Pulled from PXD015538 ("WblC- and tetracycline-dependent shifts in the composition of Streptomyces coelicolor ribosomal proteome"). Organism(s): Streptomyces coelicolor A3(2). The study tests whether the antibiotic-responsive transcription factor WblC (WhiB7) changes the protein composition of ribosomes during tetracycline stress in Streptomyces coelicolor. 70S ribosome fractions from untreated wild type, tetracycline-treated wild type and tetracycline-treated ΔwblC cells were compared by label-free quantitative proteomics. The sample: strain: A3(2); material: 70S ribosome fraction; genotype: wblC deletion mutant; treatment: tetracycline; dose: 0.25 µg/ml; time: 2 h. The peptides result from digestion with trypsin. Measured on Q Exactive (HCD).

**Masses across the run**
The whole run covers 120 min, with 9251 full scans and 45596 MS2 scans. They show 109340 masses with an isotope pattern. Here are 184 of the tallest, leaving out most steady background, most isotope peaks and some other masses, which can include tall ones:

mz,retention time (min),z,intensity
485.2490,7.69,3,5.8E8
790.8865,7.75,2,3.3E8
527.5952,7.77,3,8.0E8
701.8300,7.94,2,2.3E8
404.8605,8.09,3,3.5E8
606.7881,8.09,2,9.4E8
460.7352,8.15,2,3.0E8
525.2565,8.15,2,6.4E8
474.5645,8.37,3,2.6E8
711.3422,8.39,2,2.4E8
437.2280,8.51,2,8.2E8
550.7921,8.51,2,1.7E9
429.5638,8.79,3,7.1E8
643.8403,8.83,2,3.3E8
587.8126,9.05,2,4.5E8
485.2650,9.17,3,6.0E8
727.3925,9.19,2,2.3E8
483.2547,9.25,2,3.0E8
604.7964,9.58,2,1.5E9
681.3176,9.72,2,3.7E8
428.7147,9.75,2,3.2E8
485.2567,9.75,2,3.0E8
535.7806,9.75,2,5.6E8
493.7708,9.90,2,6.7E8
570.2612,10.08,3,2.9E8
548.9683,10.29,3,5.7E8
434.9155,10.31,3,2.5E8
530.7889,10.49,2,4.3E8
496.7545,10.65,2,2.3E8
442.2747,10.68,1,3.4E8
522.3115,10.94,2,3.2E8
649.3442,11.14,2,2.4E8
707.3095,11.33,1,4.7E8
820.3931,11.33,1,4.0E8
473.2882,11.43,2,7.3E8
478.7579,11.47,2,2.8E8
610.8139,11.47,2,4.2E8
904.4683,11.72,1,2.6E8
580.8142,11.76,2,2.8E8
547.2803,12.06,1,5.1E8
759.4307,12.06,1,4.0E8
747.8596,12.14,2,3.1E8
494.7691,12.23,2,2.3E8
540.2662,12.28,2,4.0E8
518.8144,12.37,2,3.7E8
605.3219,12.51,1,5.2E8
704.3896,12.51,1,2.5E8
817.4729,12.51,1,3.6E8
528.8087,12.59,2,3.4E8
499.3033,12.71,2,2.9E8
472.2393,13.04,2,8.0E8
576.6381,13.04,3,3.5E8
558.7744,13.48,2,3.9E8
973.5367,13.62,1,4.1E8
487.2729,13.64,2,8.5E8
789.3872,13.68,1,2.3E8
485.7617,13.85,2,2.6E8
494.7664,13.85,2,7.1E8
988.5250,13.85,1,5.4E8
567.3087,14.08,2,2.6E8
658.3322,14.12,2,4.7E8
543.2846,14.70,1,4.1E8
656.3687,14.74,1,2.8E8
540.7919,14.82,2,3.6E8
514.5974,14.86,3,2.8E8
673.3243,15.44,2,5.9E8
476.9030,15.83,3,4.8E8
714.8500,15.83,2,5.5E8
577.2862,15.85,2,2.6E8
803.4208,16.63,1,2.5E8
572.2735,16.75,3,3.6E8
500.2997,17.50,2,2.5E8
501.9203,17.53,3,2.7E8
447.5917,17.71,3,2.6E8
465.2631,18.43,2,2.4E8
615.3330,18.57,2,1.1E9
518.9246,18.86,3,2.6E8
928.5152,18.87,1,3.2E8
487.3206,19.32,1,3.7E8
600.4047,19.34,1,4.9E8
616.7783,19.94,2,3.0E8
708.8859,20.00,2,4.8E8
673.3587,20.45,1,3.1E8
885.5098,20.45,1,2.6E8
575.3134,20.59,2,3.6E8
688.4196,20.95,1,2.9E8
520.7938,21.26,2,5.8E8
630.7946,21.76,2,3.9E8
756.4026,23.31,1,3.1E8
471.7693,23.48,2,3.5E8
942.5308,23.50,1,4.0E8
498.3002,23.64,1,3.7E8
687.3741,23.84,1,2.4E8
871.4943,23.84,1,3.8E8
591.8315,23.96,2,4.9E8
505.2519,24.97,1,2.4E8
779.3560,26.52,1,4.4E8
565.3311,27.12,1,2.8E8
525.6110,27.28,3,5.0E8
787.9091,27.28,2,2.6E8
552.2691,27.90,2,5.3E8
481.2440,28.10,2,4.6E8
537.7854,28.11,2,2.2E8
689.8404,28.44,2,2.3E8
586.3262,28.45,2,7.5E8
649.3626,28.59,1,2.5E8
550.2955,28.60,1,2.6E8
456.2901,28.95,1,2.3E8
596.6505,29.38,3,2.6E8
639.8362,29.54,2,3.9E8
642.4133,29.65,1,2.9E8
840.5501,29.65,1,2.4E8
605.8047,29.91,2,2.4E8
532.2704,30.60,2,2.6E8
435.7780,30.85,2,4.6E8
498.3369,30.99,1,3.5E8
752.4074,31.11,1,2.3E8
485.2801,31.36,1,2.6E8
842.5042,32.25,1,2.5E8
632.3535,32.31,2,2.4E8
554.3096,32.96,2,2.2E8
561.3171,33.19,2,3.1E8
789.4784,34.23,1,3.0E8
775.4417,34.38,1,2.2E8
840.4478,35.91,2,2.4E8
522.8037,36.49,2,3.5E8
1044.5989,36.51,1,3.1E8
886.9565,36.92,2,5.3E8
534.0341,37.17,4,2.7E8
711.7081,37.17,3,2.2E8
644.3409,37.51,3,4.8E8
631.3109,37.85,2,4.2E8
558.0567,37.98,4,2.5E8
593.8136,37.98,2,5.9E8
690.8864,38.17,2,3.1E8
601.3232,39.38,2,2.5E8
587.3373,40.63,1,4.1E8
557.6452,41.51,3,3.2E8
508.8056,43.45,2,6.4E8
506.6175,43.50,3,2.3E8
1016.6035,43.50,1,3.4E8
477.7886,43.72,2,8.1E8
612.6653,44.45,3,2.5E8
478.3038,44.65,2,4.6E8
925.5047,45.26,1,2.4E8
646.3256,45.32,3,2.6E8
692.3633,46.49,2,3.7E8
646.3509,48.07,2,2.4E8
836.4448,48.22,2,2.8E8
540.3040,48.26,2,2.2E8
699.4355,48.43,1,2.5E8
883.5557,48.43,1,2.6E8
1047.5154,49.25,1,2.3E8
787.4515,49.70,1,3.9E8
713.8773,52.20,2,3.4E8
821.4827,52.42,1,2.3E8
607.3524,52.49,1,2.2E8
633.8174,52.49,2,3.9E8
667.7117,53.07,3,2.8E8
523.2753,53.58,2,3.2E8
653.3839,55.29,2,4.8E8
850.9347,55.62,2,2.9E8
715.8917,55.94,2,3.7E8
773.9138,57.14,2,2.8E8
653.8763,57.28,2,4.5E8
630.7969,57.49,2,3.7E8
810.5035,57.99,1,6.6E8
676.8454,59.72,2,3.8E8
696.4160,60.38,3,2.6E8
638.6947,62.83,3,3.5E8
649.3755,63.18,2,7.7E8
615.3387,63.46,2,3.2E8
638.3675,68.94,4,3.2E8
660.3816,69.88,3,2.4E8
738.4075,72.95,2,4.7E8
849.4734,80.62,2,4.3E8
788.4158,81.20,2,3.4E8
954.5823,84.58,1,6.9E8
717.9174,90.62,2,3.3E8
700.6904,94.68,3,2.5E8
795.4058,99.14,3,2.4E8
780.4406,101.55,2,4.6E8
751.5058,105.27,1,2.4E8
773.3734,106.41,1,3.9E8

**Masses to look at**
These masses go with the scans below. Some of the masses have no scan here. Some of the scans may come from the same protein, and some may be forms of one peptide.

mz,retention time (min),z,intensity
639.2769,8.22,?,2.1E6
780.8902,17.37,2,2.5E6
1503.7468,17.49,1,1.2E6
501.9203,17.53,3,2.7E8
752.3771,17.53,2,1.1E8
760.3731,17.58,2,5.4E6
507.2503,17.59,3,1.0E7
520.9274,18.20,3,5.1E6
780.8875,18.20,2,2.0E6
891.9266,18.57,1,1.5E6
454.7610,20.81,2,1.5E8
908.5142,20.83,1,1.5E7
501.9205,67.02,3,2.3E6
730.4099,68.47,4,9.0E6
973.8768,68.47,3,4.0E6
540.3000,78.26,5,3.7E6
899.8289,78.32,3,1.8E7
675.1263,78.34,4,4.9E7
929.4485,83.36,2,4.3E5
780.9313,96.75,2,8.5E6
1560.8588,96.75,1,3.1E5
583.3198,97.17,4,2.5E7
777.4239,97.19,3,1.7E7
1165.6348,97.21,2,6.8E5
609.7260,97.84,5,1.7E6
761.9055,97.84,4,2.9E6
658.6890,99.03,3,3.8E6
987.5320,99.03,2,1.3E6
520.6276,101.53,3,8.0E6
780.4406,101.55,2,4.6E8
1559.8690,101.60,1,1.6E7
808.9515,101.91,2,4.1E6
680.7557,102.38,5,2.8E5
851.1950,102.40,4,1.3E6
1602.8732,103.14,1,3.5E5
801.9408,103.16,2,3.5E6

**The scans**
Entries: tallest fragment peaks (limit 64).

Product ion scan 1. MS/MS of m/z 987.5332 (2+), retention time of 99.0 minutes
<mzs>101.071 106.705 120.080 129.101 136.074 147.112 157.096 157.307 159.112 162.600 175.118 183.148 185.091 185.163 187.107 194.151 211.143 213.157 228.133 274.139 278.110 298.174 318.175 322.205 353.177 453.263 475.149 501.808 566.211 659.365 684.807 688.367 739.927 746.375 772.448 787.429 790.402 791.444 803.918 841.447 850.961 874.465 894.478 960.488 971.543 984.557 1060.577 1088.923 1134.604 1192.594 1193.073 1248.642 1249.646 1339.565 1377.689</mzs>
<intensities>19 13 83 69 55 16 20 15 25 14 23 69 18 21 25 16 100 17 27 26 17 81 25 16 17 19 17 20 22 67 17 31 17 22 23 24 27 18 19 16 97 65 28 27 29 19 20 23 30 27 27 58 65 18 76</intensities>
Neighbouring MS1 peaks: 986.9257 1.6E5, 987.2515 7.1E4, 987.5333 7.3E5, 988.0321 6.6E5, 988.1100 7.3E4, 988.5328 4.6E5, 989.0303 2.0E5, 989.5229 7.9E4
Ion assignments:
imm F	120.080
y1-H2O	129.101
y1	147.112
a2	159.112
b2	187.107
b3	274.139
int(SPL)	298.174
y4	318.175
b4-H2O	353.177
y7	688.367
y8	787.429
y16 2+	850.961
y9	874.465
y17 2+	894.478
y11	1134.604
y12	1248.642
y12 M+1	1249.646
y13	1377.689
Likeliest peptide: SVSPLIENFLSVVRDGGGK
Certainty: high
From: Small ribosomal subunit protein bS6 (rpsF, Q9X8U2)

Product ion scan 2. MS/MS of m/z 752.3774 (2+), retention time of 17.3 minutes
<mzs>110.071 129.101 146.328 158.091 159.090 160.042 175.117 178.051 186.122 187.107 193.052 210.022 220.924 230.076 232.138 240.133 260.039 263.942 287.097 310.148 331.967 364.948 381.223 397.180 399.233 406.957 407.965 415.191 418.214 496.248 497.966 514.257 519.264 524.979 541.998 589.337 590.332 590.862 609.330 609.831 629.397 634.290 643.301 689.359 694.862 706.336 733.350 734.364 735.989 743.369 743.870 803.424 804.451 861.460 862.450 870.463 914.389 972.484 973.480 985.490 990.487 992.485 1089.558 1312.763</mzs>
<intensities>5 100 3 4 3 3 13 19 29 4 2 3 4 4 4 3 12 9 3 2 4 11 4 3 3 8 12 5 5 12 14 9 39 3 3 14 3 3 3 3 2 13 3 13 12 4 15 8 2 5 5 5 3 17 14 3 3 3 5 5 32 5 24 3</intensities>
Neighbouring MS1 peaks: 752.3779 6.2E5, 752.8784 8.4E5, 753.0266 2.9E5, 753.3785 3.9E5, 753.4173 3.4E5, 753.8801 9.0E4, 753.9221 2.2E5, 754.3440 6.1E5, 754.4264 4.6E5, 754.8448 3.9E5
Ion assignments:
y1-NH3	158.091
imm W	159.090
y1	175.117
int(GK)	186.122
b3	230.076
y2	232.138
b4	287.097
b5-H2O	397.180
b5	415.191
y3	418.214
b6-H2O	496.248
b6	514.257
y4	519.264
y10 2+	609.330
y10 2+ M+1	609.831
y5	634.290
b7	643.301
y13 2+	694.862
y6	733.350
precursor-H2O 2+	743.369
precursor-NH3 2+	743.870
y7	861.460
b9	870.463
y8-H2O	972.484
b10	985.490
y8	990.487
y9	1089.558
Likeliest peptide: DGGGKVEKVDTWGR
Certainty: high
From: Small ribosomal subunit protein bS6 (rpsF, Q9X8U2)

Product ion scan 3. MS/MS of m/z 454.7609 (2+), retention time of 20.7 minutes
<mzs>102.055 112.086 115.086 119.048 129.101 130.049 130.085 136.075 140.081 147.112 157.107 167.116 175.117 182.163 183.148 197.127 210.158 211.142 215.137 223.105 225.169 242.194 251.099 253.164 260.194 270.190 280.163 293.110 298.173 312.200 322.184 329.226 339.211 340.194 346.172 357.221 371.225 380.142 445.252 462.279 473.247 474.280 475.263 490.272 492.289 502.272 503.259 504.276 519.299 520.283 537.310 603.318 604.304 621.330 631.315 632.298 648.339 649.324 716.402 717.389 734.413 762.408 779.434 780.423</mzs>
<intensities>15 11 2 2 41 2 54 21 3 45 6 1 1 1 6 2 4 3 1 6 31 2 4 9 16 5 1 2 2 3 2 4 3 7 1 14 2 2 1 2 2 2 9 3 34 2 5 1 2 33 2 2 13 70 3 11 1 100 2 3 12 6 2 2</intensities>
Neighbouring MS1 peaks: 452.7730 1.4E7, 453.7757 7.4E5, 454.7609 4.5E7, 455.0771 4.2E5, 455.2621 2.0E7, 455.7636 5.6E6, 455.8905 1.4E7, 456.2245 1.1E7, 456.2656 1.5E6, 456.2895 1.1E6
Ion assignments:
imm E	102.055
imm R-NH3	112.086
y1-H2O	129.101
y1-NH3	130.085
imm Y	136.075
y1	147.112
int(SY-CO)	223.105
a2	242.194
int(SY)	251.099
b2-NH3	253.164
y2	260.194
b2	270.190
int(YE)	293.110
a3	329.226
b3-H2O	339.211
b3-NH3	340.194
b3	357.221
y3-H2O	371.225
int(SYE)	380.142
a4	492.289
b4-H2O	502.272
b4-NH3	503.259
b4	520.283
a5	621.330
b5-H2O	631.315
b5-NH3	632.298
b5	649.324
a6	734.413
b6	762.408
Likeliest peptide: RLSYEIK
Certainty: high
From: Small ribosomal subunit protein bS6 (rpsF, Q9X8U2)

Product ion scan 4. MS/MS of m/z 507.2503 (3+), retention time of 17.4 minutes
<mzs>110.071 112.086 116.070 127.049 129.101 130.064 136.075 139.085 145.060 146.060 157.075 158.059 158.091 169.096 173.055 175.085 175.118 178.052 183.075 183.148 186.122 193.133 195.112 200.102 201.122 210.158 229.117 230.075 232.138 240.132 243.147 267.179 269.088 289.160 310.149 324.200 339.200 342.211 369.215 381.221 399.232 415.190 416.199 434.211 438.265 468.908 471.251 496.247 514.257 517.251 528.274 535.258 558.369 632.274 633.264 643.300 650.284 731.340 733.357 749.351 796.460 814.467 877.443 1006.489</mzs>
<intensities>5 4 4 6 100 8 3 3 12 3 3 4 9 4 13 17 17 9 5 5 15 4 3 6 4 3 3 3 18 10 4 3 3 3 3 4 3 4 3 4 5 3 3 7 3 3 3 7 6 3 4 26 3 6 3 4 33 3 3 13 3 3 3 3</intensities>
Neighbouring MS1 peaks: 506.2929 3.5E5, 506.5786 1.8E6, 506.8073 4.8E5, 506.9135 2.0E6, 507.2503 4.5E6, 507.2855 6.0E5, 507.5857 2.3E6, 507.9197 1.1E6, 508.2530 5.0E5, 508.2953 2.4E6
Compared with scan 2, the neutral mass is about 15.99 Da heavier. Recurring here: that scan's b3, b5, b6, b7, y1 and y2. Moved by the same mass: scan 2's y3 to 434.211, y4 to 535.258, y5 to 650.284, y6 to 749.351, y7 to 877.443.
Ion assignments:
imm R-NH3	112.086
a2	145.060
y1-NH3	158.091
b2	173.055
y1	175.118
int(GK)	186.122
int(VE-CO)	201.122
int(VE)	229.117
b3	230.075
y2	232.138
b4-H2O	269.088
int(GGKV)	342.211
b5	415.190
y3-H2O	416.199
y3	434.211
y13 3+	468.908
b6-H2O	496.247
b6	514.257
y4-H2O	517.251
y4	535.258
y5-H2O	632.274
b7	643.300
y5	650.284
y6-H2O	731.340
y6	749.351
y7	877.443
y8	1006.489
Likeliest peptide: DGGGKVEKVDTW[+15.9949]GR
Certainty: fairly high
From: Small ribosomal subunit protein bS6 (rpsF, Q9X8U2)

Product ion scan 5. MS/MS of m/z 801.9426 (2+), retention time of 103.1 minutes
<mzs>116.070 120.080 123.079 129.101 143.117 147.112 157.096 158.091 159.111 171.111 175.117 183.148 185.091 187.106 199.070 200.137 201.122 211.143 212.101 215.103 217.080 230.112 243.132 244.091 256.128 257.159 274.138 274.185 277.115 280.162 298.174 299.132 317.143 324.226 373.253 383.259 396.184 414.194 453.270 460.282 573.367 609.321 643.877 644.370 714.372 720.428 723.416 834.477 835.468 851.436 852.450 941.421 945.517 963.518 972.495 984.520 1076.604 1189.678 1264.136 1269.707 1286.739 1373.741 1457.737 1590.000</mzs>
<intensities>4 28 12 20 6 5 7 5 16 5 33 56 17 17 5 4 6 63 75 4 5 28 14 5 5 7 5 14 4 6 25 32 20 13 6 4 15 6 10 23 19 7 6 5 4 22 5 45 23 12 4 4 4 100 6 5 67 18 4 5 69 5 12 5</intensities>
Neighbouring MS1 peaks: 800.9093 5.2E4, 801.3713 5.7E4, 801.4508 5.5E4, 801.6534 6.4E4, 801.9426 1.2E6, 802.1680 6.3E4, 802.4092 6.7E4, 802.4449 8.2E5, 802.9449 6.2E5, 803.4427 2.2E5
Ion assignments:
imm F	120.080
int(SP-CO)	157.096
y1-NH3	158.091
int(VS-CO)	159.111
y1	175.117
int(PL-CO)	183.148
int(SP)	185.091
int(VS)	187.106
int(LS)	201.122
int(PL)	211.143
b2-H2O	212.101
b2	230.112
int(IE)	243.132
int(EN)	244.091
y2-NH3	257.159
y2	274.185
int(SPL-H2O)	280.162
int(SPL)	298.174
b3-H2O	299.132
b3	317.143
int(PLI)	324.226
y3	373.253
b4-H2O	396.184
b4	414.194
int(PLIE)	453.270
y4	460.282
y5	573.367
y11 2+	643.877
int(PLIENF)	714.372
y6	720.428
y7	834.477
y8	963.518
y9	1076.604
y10	1189.678
y11-NH3	1269.707
y11	1286.739
Likeliest peptide: [+43.0058]-SVSPLIENFLSVVR
Certainty: fairly high
From: Small ribosomal subunit protein bS6 (rpsF, Q9X8U2)

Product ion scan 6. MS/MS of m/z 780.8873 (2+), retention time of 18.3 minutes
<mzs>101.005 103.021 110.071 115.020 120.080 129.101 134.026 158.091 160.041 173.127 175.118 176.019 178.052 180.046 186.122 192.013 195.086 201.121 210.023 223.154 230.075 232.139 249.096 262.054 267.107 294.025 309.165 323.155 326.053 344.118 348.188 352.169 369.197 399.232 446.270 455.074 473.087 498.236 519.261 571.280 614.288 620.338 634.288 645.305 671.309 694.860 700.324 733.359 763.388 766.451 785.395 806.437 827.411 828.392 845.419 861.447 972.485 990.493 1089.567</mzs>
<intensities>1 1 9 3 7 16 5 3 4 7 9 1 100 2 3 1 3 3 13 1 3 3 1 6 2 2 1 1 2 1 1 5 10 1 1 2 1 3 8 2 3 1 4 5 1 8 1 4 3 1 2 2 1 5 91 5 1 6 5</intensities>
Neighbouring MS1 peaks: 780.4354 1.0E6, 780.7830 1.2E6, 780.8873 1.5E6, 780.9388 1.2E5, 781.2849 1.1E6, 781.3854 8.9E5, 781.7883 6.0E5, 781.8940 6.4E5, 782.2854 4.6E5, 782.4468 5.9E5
Compared with scan 2, the neutral mass is about 57.02 Da heavier. Shared peaks include scan 2's y2, y4, y5, y6, y7, y8, y9 and y13 2+. Moved by the same mass: that scan's b4 to 344.118, b6 to 571.280, b7 to 700.324.
Ion assignments:
y1-NH3	158.091
y1	175.118
b2	230.075
y2	232.139
b4	344.118
y4	519.261
b6	571.280
y5	634.288
y13 2+	694.860
b7	700.324
y6	733.359
y7	861.447
y8-H2O	972.485
y8	990.493
y9	1089.567
Likeliest peptide: [+57.0215]-DGGGKVEKVDTWGR
Certainty: low
Other contenders: D[+57.0215]GGGKVEKVDTWGR (very low)
From: Small ribosomal subunit protein bS6 (rpsF, Q9X8U2), if the peptide is right

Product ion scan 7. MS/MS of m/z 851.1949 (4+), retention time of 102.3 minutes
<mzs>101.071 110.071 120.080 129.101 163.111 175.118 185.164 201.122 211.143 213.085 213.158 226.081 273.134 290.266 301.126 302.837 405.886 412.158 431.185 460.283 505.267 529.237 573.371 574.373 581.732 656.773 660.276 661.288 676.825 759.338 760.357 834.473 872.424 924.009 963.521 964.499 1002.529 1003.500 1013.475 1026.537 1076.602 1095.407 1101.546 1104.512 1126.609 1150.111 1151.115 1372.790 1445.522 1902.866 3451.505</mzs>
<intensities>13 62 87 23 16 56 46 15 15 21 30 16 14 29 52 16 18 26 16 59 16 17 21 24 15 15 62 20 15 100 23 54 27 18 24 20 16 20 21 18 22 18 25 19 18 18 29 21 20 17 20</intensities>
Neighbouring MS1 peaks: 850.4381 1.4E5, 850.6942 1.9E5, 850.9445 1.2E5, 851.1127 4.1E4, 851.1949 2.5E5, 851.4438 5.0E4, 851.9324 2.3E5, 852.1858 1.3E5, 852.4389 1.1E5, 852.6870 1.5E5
Ion assignments:
imm H	110.071
imm F	120.080
y1	175.118
int(VI-CO)	185.164
int(LS)	201.122
int(PL)	211.143
int(DP)	213.085
int(VI)	213.158
a2	273.134
b2	301.126
b3-H2O	412.158
y4	460.283
b4	529.237
y5	573.371
y5 M+1	574.373
b5	660.276
b6	759.338
y7	834.473
b7	872.424
y8	963.521
y9	1076.602
y20 2+	1150.111
Likeliest peptide: HYEVMVILDPDLEERSVSPLIENFLSVVR at M+3
Certainty: fairly high
From: Small ribosomal subunit protein bS6 (rpsF, Q9X8U2)

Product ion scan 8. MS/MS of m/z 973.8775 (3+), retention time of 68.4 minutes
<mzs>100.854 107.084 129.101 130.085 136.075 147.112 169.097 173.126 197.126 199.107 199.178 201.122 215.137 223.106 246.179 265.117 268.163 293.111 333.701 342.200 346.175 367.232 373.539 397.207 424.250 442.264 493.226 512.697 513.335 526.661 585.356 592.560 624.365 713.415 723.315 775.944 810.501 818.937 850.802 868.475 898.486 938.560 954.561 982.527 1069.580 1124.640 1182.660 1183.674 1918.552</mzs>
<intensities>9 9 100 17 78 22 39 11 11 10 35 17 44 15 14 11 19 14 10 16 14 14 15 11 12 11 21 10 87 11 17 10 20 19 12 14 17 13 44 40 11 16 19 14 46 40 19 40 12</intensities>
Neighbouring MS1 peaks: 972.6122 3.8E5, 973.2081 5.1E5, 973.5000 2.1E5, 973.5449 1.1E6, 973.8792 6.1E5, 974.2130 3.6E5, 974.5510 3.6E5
Ion assignments:
y1-H2O	129.101
y1-NH3	130.085
imm Y	136.075
y1	147.112
int(PA)	169.097
y3 2+	173.126
b2	201.122
y2	246.179
int(YE-CO)	265.117
int(PAV)	268.163
int(YE)	293.111
int(IDL)	342.200
b3-H2O	346.175
int(PAVV)	367.232
int(PEGI)	397.207
b4	493.226
y5	513.335
y6-H2O	624.365
y7	713.415
b14 2+	818.937
b15 2+	868.475
y9	954.561
b17 2+	982.527
y10	1069.580
y11	1182.660
Likeliest peptide: LSYEIKKKPEGIYSVIDLQAEPAVVK at M+2
Certainty: fairly high
From: Small ribosomal subunit protein bS6 (rpsF, Q9X8U2)

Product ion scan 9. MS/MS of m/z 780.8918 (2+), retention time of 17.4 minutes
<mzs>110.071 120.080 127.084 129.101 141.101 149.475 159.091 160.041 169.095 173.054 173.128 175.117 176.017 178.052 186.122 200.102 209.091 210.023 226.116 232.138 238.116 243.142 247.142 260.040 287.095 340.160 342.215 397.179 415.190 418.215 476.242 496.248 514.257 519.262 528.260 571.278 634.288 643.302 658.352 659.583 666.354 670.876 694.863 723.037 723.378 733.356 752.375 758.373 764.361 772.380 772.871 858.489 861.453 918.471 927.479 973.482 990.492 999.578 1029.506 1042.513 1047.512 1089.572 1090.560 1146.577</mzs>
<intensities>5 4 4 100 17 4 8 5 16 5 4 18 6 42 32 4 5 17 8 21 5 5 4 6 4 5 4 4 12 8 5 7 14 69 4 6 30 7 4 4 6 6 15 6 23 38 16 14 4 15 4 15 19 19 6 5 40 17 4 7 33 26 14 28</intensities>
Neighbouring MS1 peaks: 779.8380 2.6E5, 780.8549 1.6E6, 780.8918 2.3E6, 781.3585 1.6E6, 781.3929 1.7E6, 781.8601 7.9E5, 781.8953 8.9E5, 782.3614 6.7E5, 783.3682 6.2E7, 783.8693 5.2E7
Compared with scan 2, this peptide measures about 57.03 Da heavier. The peaks in common include scan 2's b6, b7, y1, y2, y3, y4, y5 and y6. Moved by the same mass: scan 2's b9 to 927.479, b10 to 1042.513, y7 to 918.471, y8 to 1047.512, y9 to 1146.577.
Ion assignments:
imm W	159.091
b2	173.054
y1	175.117
int(GK)	186.122
y2	232.138
int(GGK)	243.142
b4	287.095
b5-H2O	397.179
b5	415.190
y3	418.215
b6-H2O	496.248
b6	514.257
y4	519.262
y5	634.288
b7	643.302
y11 2+	666.354
y12 2+	694.863
y13 2+	723.378
y6	733.356
precursor-NH3 2+	772.380
y7	918.471
b9	927.479
y8-H2O	1029.506
b10	1042.513
y8	1047.512
y9	1146.577
Likeliest peptide: DGGGKVEK[+57.0215]VDTWGR
Certainty: medium
From: Small ribosomal subunit protein bS6 (rpsF, Q9X8U2), if the peptide is right

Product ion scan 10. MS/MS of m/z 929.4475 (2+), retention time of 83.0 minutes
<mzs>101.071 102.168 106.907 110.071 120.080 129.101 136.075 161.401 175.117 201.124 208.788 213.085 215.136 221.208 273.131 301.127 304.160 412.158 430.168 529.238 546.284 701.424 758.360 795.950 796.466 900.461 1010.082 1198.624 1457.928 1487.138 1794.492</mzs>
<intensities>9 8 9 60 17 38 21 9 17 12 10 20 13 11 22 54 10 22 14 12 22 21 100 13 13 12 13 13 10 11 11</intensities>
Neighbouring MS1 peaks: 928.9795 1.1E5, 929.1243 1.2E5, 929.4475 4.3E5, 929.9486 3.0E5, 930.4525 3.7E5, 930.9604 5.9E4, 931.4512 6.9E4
Ion assignments:
imm H	110.071
imm Y	136.075
y1	175.117
int(DP)	213.085
a2	273.131
b2	301.127
y2	304.160
b3-H2O	412.158
b3	430.168
b4	529.238
y4	546.284
y6	758.360
y10	1198.624
Likeliest peptide: HYEVMVILDPDLEER
Certainty: high
From: Small ribosomal subunit protein bS6 (rpsF, Q9X8U2)

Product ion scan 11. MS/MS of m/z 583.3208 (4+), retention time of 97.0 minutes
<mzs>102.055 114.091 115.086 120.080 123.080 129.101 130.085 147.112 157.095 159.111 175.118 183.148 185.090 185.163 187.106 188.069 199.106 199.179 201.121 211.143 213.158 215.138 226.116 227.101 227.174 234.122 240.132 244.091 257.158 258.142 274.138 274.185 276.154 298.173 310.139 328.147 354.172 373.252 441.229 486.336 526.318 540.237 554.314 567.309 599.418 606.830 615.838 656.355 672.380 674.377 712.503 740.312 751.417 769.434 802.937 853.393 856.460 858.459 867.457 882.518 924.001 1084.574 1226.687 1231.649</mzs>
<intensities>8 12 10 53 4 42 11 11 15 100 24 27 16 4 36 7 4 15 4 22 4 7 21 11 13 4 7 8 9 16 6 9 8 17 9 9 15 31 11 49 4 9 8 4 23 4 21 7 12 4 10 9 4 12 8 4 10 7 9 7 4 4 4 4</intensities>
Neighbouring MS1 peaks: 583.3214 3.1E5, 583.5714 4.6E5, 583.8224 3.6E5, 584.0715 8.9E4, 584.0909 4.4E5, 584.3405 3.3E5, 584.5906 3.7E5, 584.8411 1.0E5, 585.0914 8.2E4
Compared with scan 1, this peptide measures about 356.20 Da heavier. The peaks in common include that scan's b2, b3 and y1. Shifted by that mass: that scan's y4 to 674.377 (y7 here).
Ion assignments:
imm E	102.055
imm F	120.080
y1-H2O	129.101
y1-NH3	130.085
y1	147.112
a2	159.111
b2	187.106
y2-H2O	258.142
b3	274.138
y2	276.154
int(SPL)	298.173
int(PLIEN)	567.309
y12-H2O 2+	606.830
y12 2+	615.838
y13 2+	672.380
y7	674.377
y15 2+	802.937
y16-H2O 2+	858.459
y16 2+	867.457
y17 2+	924.001
Likeliest peptide: SVSPLIENFLSVVRDGGGKVEK
Certainty: fairly high
From: Small ribosomal subunit protein bS6 (rpsF, Q9X8U2)

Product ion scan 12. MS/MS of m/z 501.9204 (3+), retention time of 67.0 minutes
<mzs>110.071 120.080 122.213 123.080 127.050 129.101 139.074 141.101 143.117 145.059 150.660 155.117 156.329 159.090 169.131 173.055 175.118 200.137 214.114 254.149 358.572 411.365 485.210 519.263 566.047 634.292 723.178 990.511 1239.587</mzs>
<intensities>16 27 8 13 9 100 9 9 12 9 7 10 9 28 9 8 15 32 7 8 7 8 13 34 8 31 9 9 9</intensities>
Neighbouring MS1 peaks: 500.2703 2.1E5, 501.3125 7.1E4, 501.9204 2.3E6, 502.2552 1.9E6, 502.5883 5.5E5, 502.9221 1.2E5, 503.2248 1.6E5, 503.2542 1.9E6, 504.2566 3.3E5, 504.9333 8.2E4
The same neutral mass as scan 2, in a different charge state, but 50 min later. The peaks in common include that scan's y1, y4 and y5.
Ion assignments:
a2	145.059
imm W	159.090
b2	173.055
y1	175.118
y4	519.263
y5	634.292
Likeliest peptide: DGGGKVEKVDTWGR
Certainty: fairly high
From: Small ribosomal subunit protein bS6 (rpsF, Q9X8U2)

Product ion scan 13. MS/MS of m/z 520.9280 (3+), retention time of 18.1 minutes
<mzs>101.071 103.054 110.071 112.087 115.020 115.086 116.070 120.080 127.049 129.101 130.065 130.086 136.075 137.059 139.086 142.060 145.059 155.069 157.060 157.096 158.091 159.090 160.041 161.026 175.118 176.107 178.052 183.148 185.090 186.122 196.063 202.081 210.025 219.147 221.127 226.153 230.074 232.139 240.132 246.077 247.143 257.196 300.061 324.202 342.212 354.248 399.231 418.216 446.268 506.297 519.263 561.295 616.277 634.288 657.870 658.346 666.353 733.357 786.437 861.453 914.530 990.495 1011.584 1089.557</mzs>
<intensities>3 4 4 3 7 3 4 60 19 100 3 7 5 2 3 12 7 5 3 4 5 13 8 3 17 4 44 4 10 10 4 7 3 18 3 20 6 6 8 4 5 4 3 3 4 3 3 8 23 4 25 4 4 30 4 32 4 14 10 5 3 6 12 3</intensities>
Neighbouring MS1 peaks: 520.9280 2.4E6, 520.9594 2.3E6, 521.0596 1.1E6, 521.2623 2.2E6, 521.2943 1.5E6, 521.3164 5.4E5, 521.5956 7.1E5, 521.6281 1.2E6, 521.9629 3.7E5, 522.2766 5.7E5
Relative to scan 2, the neutral mass is about 57.02 Da heavier. Shared peaks include scan 2's y2, y3, y4, y5, y6, y7, y8 and y9.
Ion assignments:
imm R-NH3	112.087
a1	145.059
y1-NH3	158.091
imm W	159.090
y1	175.118
a2	202.081
b2	230.074
y2	232.139
int(GGKV)	342.212
y3	418.216
y4	519.263
y5-H2O	616.277
y5	634.288
y12 2+	666.353
y6	733.357
y7	861.453
y8	990.495
y9	1089.557
Likeliest peptide: [+57.0215]-DGGGKVEKVDTWGR
Certainty: low
Other contenders: DGGGK[+57.0215]VEKVDTWGR (very low)
From: Small ribosomal subunit protein bS6 (rpsF, Q9X8U2), if the peptide is right

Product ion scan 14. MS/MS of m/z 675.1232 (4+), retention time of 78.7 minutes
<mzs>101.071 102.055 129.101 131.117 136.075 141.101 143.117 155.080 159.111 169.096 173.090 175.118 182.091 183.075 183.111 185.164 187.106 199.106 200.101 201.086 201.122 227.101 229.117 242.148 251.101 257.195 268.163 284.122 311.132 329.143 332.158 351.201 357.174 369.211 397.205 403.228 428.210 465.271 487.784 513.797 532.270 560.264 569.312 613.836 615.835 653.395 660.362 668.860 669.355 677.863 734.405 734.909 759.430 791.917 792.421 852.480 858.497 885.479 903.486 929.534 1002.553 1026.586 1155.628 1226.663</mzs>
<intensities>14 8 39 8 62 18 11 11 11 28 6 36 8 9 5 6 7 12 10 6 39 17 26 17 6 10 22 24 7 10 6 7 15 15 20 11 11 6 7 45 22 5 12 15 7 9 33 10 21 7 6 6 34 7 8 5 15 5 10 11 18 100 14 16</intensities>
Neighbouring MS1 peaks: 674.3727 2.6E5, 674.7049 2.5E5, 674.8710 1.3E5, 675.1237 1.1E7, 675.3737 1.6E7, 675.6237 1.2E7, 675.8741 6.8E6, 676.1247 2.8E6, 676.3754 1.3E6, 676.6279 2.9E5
Ion assignments:
imm Q	101.071
imm E	102.055
b2 2+	129.101
imm Y	136.075
int(PA-CO)	141.101
int(SV-CO)	159.111
int(PA)	169.096
int(AE-CO)	173.090
y1	175.118
int(AE-H2O)	183.075
int(SV)	187.106
int(PE-CO)	199.106
int(QA)	200.101
int(AE)	201.086
int(ID-CO)	201.122
int(PE)	227.101
int(ID)	229.117
b4 2+	242.148
int(YS)	251.101
b2	257.195
int(PAV)	268.163
int(PEG)	284.122
int(QAE-H2O)	311.132
int(QAE)	329.143
int(DLQ)	357.174
int(PEGI)	397.205
y3	403.228
int(DLQA)	428.210
y8 2+	465.271
y9 2+	513.797
y4	532.270
int(PEGIY)	560.264
y10-H2O 2+	569.312
y11 2+	613.836
b11 2+	615.835
b6	653.395
y5	660.362
y12-H2O 2+	668.860
y12-NH3 2+	669.355
y12 2+	677.863
y13 2+	734.405
y13 2+ M+1	734.909
y6	759.430
y14 2+	791.917
y14 2+ M+1	792.421
y7	858.497
b8-H2O	885.479
b8	903.486
y8	929.534
b9	1002.553
y9	1026.586
y10	1155.628
y11	1226.663
Likeliest peptide: KKPEGIYSVIDLQAEPAVVKELDR
Certainty: high
From: Small ribosomal subunit protein bS6 (rpsF, Q9X8U2)

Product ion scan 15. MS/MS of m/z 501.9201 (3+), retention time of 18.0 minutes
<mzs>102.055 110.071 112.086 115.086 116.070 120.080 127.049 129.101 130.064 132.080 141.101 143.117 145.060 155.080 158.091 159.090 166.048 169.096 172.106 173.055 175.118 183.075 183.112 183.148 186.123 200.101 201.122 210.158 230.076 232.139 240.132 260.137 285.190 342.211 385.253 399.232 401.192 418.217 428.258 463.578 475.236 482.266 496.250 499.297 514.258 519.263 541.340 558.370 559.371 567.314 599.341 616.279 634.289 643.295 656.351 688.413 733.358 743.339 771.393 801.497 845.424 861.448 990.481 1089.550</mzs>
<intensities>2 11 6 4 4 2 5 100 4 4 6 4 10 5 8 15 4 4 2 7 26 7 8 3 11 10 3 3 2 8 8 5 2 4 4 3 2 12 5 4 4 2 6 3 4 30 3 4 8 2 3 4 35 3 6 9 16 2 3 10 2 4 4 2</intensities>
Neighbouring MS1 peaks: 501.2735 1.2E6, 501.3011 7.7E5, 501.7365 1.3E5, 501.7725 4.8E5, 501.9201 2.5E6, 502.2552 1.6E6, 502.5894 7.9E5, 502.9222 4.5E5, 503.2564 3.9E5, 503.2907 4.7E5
The same precursor as scan 12, but 49 min earlier. Shared peaks include that scan's b2, y1, y4 and y5.
Ion assignments:
imm E	102.055
imm R-NH3	112.086
a2	145.060
y1-NH3	158.091
imm W	159.090
b2	173.055
y1	175.118
int(GK)	186.123
b3	230.076
y2	232.139
y4 2+	260.137
int(GKV)	285.190
int(GGKV)	342.211
y3-NH3	401.192
y3	418.217
y13 3+	463.578
b6	514.258
y4	519.263
y5-H2O	616.279
y5	634.289
b7	643.295
y6	733.358
b8	771.393
y7	861.448
y9	1089.550
Likeliest peptide: DGGGKVEKVDTWGR
Certainty: high
From: Small ribosomal subunit protein bS6 (rpsF, Q9X8U2)

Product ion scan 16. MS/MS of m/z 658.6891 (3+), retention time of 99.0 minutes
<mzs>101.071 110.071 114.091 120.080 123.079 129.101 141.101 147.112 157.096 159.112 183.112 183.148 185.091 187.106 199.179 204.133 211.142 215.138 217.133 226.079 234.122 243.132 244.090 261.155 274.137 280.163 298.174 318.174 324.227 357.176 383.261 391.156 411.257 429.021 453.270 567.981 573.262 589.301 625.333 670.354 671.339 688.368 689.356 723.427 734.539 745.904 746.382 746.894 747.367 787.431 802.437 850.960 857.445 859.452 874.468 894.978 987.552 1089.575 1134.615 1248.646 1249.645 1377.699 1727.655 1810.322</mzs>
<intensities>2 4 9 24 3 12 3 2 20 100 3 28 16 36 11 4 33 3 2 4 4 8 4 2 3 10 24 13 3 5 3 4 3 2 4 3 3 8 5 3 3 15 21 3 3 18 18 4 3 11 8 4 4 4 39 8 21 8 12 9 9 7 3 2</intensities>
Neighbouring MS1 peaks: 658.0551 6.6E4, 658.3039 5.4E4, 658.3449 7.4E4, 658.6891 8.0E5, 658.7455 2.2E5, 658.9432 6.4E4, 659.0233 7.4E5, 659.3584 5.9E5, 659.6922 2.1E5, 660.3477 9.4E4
Same neutral mass as scan 1, at another charge and at about the same time. The peaks in common include that scan's y4, y7, y8, y9, y11, y12, y13 and y16 2+.
Ion assignments:
imm F	120.080
y1-H2O	129.101
y1	147.112
int(SP-CO)	157.096
a2	159.112
int(PL-CO)	183.148
int(SP)	185.091
b2	187.106
y2	204.133
int(PL)	211.142
int(IE-CO)	215.138
int(EN-H2O)	226.079
int(IE)	243.132
int(EN)	244.090
y3	261.155
b3	274.137
int(SPL-H2O)	280.163
int(SPL)	298.174
y4	318.174
int(PLI)	324.227
int(IEN)	357.176
int(ENF)	391.156
int(SPLI)	411.257
int(PLIE)	453.270
y6	589.301
y7-H2O	670.354
y7-NH3	671.339
y7	688.368
y13 2+	689.356
y8	787.431
y15 2+	802.437
y16 2+	850.960
b16 2+	857.445
y9	874.468
y10	987.552
y11	1134.615
y12	1248.646
y12 M+1	1249.645
y13	1377.699
Likeliest peptide: SVSPLIENFLSVVRDGGGK
Certainty: high
From: Small ribosomal subunit protein bS6 (rpsF, Q9X8U2)

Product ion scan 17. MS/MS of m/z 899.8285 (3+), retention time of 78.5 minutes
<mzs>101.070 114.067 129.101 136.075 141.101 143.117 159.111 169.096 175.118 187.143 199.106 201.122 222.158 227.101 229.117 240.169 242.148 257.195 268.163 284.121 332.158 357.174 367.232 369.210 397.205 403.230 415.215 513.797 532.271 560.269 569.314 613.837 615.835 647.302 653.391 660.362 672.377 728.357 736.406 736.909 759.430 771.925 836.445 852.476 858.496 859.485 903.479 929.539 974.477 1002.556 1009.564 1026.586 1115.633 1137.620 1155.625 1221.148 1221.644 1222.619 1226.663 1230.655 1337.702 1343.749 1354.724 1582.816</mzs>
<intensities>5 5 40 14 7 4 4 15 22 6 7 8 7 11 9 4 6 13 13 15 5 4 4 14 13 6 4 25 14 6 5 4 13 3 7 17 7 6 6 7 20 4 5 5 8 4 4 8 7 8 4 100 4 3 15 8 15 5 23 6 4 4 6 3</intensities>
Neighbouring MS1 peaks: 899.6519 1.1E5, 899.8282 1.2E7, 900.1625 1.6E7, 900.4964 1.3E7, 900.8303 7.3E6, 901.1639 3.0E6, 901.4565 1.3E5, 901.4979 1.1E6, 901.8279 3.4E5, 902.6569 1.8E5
Same neutral mass as scan 14, in a different charge state and at about the same time. Recurring here: that scan's y6, y7, y8, y9, y9 2+, y10, y11 and y11 2+.
Ion assignments:
imm Q	101.070
b2 2+	129.101
imm Y	136.075
int(PA-CO)	141.101
int(PA)	169.096
y1	175.118
int(PE-CO)	199.106
int(ID-CO)	201.122
int(PE)	227.101
int(ID)	229.117
b2-NH3	240.169
b4 2+	242.148
b2	257.195
int(PAV)	268.163
int(PEG)	284.121
int(DLQ)	357.174
int(PAVV)	367.232
int(PEGI)	397.205
y3	403.230
int(SVID)	415.215
y9 2+	513.797
y4	532.271
int(PEGIY)	560.269
y10-H2O 2+	569.314
y11 2+	613.837
b11 2+	615.835
int(PEGIYS)	647.302
b6	653.391
y5	660.362
b12 2+	672.377
b13 2+	736.406
b13 2+ M+1	736.909
y6	759.430
b14 2+	771.925
b15 2+	836.445
y7	858.496
b8	903.479
y8	929.539
b9	1002.556
y9-NH3	1009.564
y9	1026.586
b10	1115.633
y10-H2O	1137.620
y10	1155.625
y22 2+	1221.148
y22 2+ M+1	1221.644
y11	1226.663
b11	1230.655
y12-NH3	1337.702
b12	1343.749
y12	1354.724
Likeliest peptide: KKPEGIYSVIDLQAEPAVVKELDR
Certainty: high
From: Small ribosomal subunit protein bS6 (rpsF, Q9X8U2)

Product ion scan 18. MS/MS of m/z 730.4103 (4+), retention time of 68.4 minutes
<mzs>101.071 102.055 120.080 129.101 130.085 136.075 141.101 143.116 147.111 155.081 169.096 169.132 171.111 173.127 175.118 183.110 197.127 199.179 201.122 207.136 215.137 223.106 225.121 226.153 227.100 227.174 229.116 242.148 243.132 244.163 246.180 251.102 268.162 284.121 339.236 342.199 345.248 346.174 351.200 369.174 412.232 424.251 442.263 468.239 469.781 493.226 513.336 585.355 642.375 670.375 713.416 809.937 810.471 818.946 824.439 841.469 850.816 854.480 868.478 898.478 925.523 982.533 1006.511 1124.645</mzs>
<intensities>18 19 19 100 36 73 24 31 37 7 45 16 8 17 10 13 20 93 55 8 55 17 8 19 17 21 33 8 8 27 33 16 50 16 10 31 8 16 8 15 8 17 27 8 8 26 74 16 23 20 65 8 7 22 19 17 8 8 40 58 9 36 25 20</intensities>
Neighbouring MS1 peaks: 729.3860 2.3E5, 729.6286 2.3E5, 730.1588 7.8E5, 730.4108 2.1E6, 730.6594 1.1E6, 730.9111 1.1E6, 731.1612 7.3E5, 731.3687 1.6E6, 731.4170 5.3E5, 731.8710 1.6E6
Ion assignments:
imm Q	101.071
imm E	102.055
y1-H2O	129.101
y1-NH3	130.085
imm Y	136.075
y1	147.111
y3 2+	173.127
b2-H2O	183.110
b2	201.122
y2	246.180
int(PAV)	268.162
int(PEG)	284.121
int(IDL)	342.199
y3	345.248
b3-H2O	346.174
int(AEPA)	369.174
y8-H2O 2+	412.232
b4	493.226
y5	513.336
y6	642.375
y7	713.416
b14-H2O 2+	809.937
b14 2+	818.946
y8-NH3	824.439
y8	841.469
b15 2+	868.478
b17 2+	982.533
Likeliest peptide: LSYEIKKKPEGIYSVIDLQAEPAVVK at M+1
Certainty: fairly high
From: Small ribosomal subunit protein bS6 (rpsF, Q9X8U2)

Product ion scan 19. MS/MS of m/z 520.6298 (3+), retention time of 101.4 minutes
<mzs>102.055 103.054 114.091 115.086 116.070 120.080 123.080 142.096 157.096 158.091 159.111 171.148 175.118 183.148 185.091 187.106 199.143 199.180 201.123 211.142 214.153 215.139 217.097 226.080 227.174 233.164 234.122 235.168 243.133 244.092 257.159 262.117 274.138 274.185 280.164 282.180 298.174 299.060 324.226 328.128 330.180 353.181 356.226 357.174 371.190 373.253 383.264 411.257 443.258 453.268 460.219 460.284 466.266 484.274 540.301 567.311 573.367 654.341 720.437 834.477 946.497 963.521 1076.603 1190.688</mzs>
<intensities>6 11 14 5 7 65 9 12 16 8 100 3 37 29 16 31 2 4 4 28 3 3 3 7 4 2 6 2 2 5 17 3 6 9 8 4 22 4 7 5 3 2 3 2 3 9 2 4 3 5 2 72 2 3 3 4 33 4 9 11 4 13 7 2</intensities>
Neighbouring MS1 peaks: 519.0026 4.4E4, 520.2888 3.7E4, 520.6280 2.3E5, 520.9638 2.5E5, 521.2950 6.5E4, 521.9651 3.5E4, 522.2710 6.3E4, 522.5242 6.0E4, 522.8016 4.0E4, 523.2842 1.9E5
Against scan 5, this peptide measures about 43.00 Da lighter. Shared peaks include scan 5's y2, y3, y4, y5, y6, y7, y8 and y9. Moved by the same mass: scan 5's b2 to 187.106, b3 to 274.138, b4 to 371.190.
Ion assignments:
imm E	102.055
imm F	120.080
int(SP-CO)	157.096
y1-NH3	158.091
a2	159.111
int(VV-CO)	171.148
y1	175.118
int(PL-CO)	183.148
int(SP)	185.091
b2	187.106
int(VV)	199.143
int(LI-CO)	199.180
int(LS)	201.123
int(PL)	211.142
int(IE-CO)	215.139
int(EN-H2O)	226.080
int(LI)	227.174
int(NF-CO)	234.122
int(IE)	243.133
int(EN)	244.092
y2-NH3	257.159
int(NF)	262.117
b3	274.138
y2	274.185
int(SPL-H2O)	280.164
int(SPL)	298.174
int(PLI)	324.226
b4-H2O	353.181
y3-NH3	356.226
int(IEN)	357.174
b4	371.190
y3	373.253
int(SPLI)	411.257
y4-NH3	443.258
int(PLIE)	453.268
y4	460.284
b5-H2O	466.266
b5	484.274
int(PLIEN)	567.311
y5	573.367
y6	720.437
y7	834.477
y8-NH3	946.497
y8	963.521
y9	1076.603
Likeliest peptide: SVSPLIENFLSVVR
Certainty: high
From: Small ribosomal subunit protein bS6 (rpsF, Q9X8U2)

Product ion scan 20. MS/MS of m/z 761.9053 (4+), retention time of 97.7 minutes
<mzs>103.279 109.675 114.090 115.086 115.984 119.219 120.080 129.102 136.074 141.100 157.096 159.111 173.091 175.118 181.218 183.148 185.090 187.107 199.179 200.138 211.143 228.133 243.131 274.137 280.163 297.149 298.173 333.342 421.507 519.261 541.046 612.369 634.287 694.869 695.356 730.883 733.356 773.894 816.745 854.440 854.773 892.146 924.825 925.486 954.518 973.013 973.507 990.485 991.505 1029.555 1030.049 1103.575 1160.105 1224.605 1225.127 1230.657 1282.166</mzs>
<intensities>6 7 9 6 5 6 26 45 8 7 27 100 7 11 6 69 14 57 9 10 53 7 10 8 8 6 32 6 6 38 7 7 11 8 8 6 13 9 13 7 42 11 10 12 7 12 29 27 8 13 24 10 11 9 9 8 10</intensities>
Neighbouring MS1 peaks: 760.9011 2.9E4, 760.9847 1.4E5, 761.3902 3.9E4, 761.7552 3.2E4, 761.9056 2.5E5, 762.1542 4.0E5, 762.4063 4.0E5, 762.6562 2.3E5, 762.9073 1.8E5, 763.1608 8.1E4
Against scan 11, this peptide measures about 714.34 Da heavier. Shared peaks include scan 11's b2 and b3. Shifted by that mass, divided by the ion's charge: that scan's y2 to 990.485 (y8 here), y12 2+ to 973.013 (y18 2+ here), y13 2+ to 1029.555 (y19 2+ here), y15 2+ to 1160.105 (y21 2+ here), y16 2+ to 1224.605 (y22 2+ here).
Ion assignments:
imm F	120.080
a2	159.111
y1	175.118
b2	187.107
b3	274.137
int(SPL-H2O)	280.163
int(SPL)	298.173
y4	519.261
y5	634.287
y13 2+	694.869
y6	733.356
y22 3+	816.745
y23 3+	854.440
y24 3+	892.146
y18 2+	973.013
y8	990.485
y19 2+	1029.555
y19 2+ M+1	1030.049
y21 2+	1160.105
y22 2+	1224.605
Likeliest peptide: SVSPLIENFLSVVRDGGGKVEKVDTWGR
Certainty: high
From: Small ribosomal subunit protein bS6 (rpsF, Q9X8U2)

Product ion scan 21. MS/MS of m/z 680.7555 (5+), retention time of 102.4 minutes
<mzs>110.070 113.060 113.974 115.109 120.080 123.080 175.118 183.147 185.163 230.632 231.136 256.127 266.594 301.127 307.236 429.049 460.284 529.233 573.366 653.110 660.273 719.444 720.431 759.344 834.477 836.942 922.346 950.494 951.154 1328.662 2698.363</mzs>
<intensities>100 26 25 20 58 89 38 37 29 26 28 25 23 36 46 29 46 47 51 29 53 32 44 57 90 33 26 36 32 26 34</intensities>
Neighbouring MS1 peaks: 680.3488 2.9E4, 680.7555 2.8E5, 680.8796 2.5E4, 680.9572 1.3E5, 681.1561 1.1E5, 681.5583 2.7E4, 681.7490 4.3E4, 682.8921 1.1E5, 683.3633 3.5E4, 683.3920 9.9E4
Ion assignments:
imm H	110.070
imm F	120.080
y1	175.118
b2	301.127
y4	460.284
b4	529.233
y5	573.366
b5	660.273
y6	720.431
b6	759.344
y7	834.477
Likeliest peptide: HYEVMVILDPDLEERSVSPLIENFLSVVR at M+1
Certainty: fairly high
From: Small ribosomal subunit protein bS6 (rpsF, Q9X8U2)

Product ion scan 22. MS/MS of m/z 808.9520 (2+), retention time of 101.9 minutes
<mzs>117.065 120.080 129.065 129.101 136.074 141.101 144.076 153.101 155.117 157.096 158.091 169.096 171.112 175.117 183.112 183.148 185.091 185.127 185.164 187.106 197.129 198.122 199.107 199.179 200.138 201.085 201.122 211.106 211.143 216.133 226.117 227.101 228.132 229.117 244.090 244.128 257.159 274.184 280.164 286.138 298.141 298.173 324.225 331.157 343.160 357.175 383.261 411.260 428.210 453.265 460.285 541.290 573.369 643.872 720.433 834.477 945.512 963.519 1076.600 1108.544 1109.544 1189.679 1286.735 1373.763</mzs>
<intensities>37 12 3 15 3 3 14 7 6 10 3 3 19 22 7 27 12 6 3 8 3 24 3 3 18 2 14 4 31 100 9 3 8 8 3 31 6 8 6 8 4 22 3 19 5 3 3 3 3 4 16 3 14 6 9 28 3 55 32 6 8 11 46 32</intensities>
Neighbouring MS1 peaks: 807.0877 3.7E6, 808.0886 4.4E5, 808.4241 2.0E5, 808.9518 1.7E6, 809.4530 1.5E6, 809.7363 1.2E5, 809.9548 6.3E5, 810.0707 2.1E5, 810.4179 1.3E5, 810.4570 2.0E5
Against scan 19, the neutral mass is about 57.02 Da heavier. Recurring here: that scan's y1, y2, y4, y5, y6, y7, y8 and y9. Moved by the same mass: scan 19's b2 to 244.128, b3 to 331.157, b4 to 428.210, b5 to 541.290.
Ion assignments:
a1	117.065
imm F	120.080
int(SP-CO)	157.096
y1-NH3	158.091
int(VS-H2O)	169.096
y1	175.117
int(LS-H2O)	183.112
int(PL-CO)	183.148
int(SP)	185.091
int(VS)	187.106
int(LS)	201.122
int(PL)	211.143
a2	216.133
b2-H2O	226.117
int(EN)	244.090
b2	244.128
y2-NH3	257.159
y2	274.184
int(SPL-H2O)	280.164
int(SPL)	298.173
int(PLI)	324.225
b3	331.157
int(IEN)	357.175
int(SPLI)	411.260
b4	428.210
int(PLIE)	453.265
y4	460.285
b5	541.290
y5	573.369
y11 2+	643.872
y6	720.433
y7	834.477
y8-H2O	945.512
y8	963.519
y9	1076.600
y10	1189.679
y11	1286.735
y12	1373.763
Likeliest peptide: [+57.0215]-SVSPLIENFLSVVR
Certainty: medium
From: Small ribosomal subunit protein bS6 (rpsF, Q9X8U2), if the peptide is right

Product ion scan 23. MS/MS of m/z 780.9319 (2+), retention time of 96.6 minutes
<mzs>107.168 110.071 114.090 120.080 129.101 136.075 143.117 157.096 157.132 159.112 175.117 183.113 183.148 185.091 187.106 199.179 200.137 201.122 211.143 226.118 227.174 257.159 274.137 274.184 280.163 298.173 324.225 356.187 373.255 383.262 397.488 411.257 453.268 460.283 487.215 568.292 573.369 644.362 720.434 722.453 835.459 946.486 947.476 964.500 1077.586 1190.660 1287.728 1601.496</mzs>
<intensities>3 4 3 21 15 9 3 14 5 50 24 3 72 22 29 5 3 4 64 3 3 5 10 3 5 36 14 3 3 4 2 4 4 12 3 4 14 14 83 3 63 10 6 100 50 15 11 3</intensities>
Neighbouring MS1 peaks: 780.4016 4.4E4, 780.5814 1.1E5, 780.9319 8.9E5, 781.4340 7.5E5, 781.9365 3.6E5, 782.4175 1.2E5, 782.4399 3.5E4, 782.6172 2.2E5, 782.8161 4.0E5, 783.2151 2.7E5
Against scan 19, this peptide measures about 0.98 Da heavier. The peaks in common include that scan's b2, b3, y1, y2, y3, y4, y5 and y6. Moved by the same mass: that scan's y7 to 835.459, y8 to 964.500, y9 to 1077.586.
Ion assignments:
imm F	120.080
int(SP-CO)	157.096
a2	159.112
y1	175.117
int(LS-H2O)	183.113
int(PL-CO)	183.148
int(SP)	185.091
b2	187.106
int(LI-CO)	199.179
int(LS)	201.122
int(PL)	211.143
int(LI)	227.174
y2-NH3	257.159
b3	274.137
y2	274.184
int(SPL-H2O)	280.163
int(SPL)	298.173
int(PLI)	324.225
y3	373.255
int(SPLI)	411.257
int(PLIE)	453.268
y4	460.283
int(PLIEN[+0.9840])	568.292
y5	573.369
y11 2+	644.362
y6	720.434
y7	835.459
y8-H2O	946.486
y8-NH3	947.476
y8	964.500
y9	1077.586
y10	1190.660
y11	1287.728
Likeliest peptide: SVSPLIEN[+0.9840]FLSVVR
Certainty: high
From: Small ribosomal subunit protein bS6 (rpsF, Q9X8U2)

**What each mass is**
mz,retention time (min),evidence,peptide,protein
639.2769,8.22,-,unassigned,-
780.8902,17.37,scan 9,DGGGKVEK[+57.0215]VDTWGR (uncertain),"rpsF, if the peptide is right"
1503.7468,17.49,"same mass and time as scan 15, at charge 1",DGGGKVEKVDTWGR,rpsF
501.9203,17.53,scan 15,DGGGKVEKVDTWGR,rpsF
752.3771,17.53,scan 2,DGGGKVEKVDTWGR,rpsF
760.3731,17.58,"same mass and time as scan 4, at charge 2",DGGGKVEKVDTW[+15.9949]GR,rpsF
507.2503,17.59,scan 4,DGGGKVEKVDTW[+15.9949]GR,rpsF
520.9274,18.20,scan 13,[+57.0215]-DGGGKVEKVDTWGR (uncertain),"rpsF, if the peptide is right"
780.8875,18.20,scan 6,[+57.0215]-DGGGKVEKVDTWGR (uncertain),"rpsF, if the peptide is right"
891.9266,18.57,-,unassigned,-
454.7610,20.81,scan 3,RLSYEIK,rpsF
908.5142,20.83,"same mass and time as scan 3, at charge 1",RLSYEIK,rpsF
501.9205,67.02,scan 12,DGGGKVEKVDTWGR,rpsF
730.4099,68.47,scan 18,LSYEIKKKPEGIYSVIDLQAEPAVVK at M+1,rpsF
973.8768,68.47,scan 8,LSYEIKKKPEGIYSVIDLQAEPAVVK at M+2,rpsF
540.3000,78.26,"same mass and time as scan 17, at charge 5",KKPEGIYSVIDLQAEPAVVKELDR,rpsF
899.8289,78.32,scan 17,KKPEGIYSVIDLQAEPAVVKELDR,rpsF
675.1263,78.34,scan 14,KKPEGIYSVIDLQAEPAVVKELDR,rpsF
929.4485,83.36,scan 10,HYEVMVILDPDLEER,rpsF
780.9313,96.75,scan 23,SVSPLIEN[+0.9840]FLSVVR,rpsF
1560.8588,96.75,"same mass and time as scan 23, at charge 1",SVSPLIEN[+0.9840]FLSVVR,rpsF
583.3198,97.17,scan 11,SVSPLIENFLSVVRDGGGKVEK,rpsF
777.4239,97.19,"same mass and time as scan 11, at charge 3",SVSPLIENFLSVVRDGGGKVEK,rpsF
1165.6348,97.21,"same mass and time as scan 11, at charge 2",SVSPLIENFLSVVRDGGGKVEK,rpsF
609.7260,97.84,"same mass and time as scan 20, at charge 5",SVSPLIENFLSVVRDGGGKVEKVDTWGR,rpsF
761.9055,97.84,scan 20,SVSPLIENFLSVVRDGGGKVEKVDTWGR,rpsF
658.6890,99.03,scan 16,SVSPLIENFLSVVRDGGGK,rpsF
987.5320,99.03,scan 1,SVSPLIENFLSVVRDGGGK,rpsF
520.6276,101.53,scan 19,SVSPLIENFLSVVR,rpsF
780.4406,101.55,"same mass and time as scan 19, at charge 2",SVSPLIENFLSVVR,rpsF
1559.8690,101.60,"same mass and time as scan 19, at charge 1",SVSPLIENFLSVVR,rpsF
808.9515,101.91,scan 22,[+57.0215]-SVSPLIENFLSVVR (uncertain),"rpsF, if the peptide is right"
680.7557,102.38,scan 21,HYEVMVILDPDLEERSVSPLIENFLSVVR at M+1,rpsF
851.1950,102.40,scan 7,HYEVMVILDPDLEERSVSPLIENFLSVVR at M+3,rpsF
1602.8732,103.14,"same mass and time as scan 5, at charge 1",[+43.0058]-SVSPLIENFLSVVR,rpsF
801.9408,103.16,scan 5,[+43.0058]-SVSPLIENFLSVVR,rpsF

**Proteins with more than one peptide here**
- Scans 1, 2, 3, 4, 5, 7, 8, 10, 11, 12, 14, 15, 16, 17, 18, 19, 20, 21 and 23: 10 peptides of Small ribosomal subunit protein bS6 (rpsF, Q9X8U2). These scans cover residues 3-45 and 47-77 of its 96 residues. Scans 6, 9, 13 and 22 may belong here too.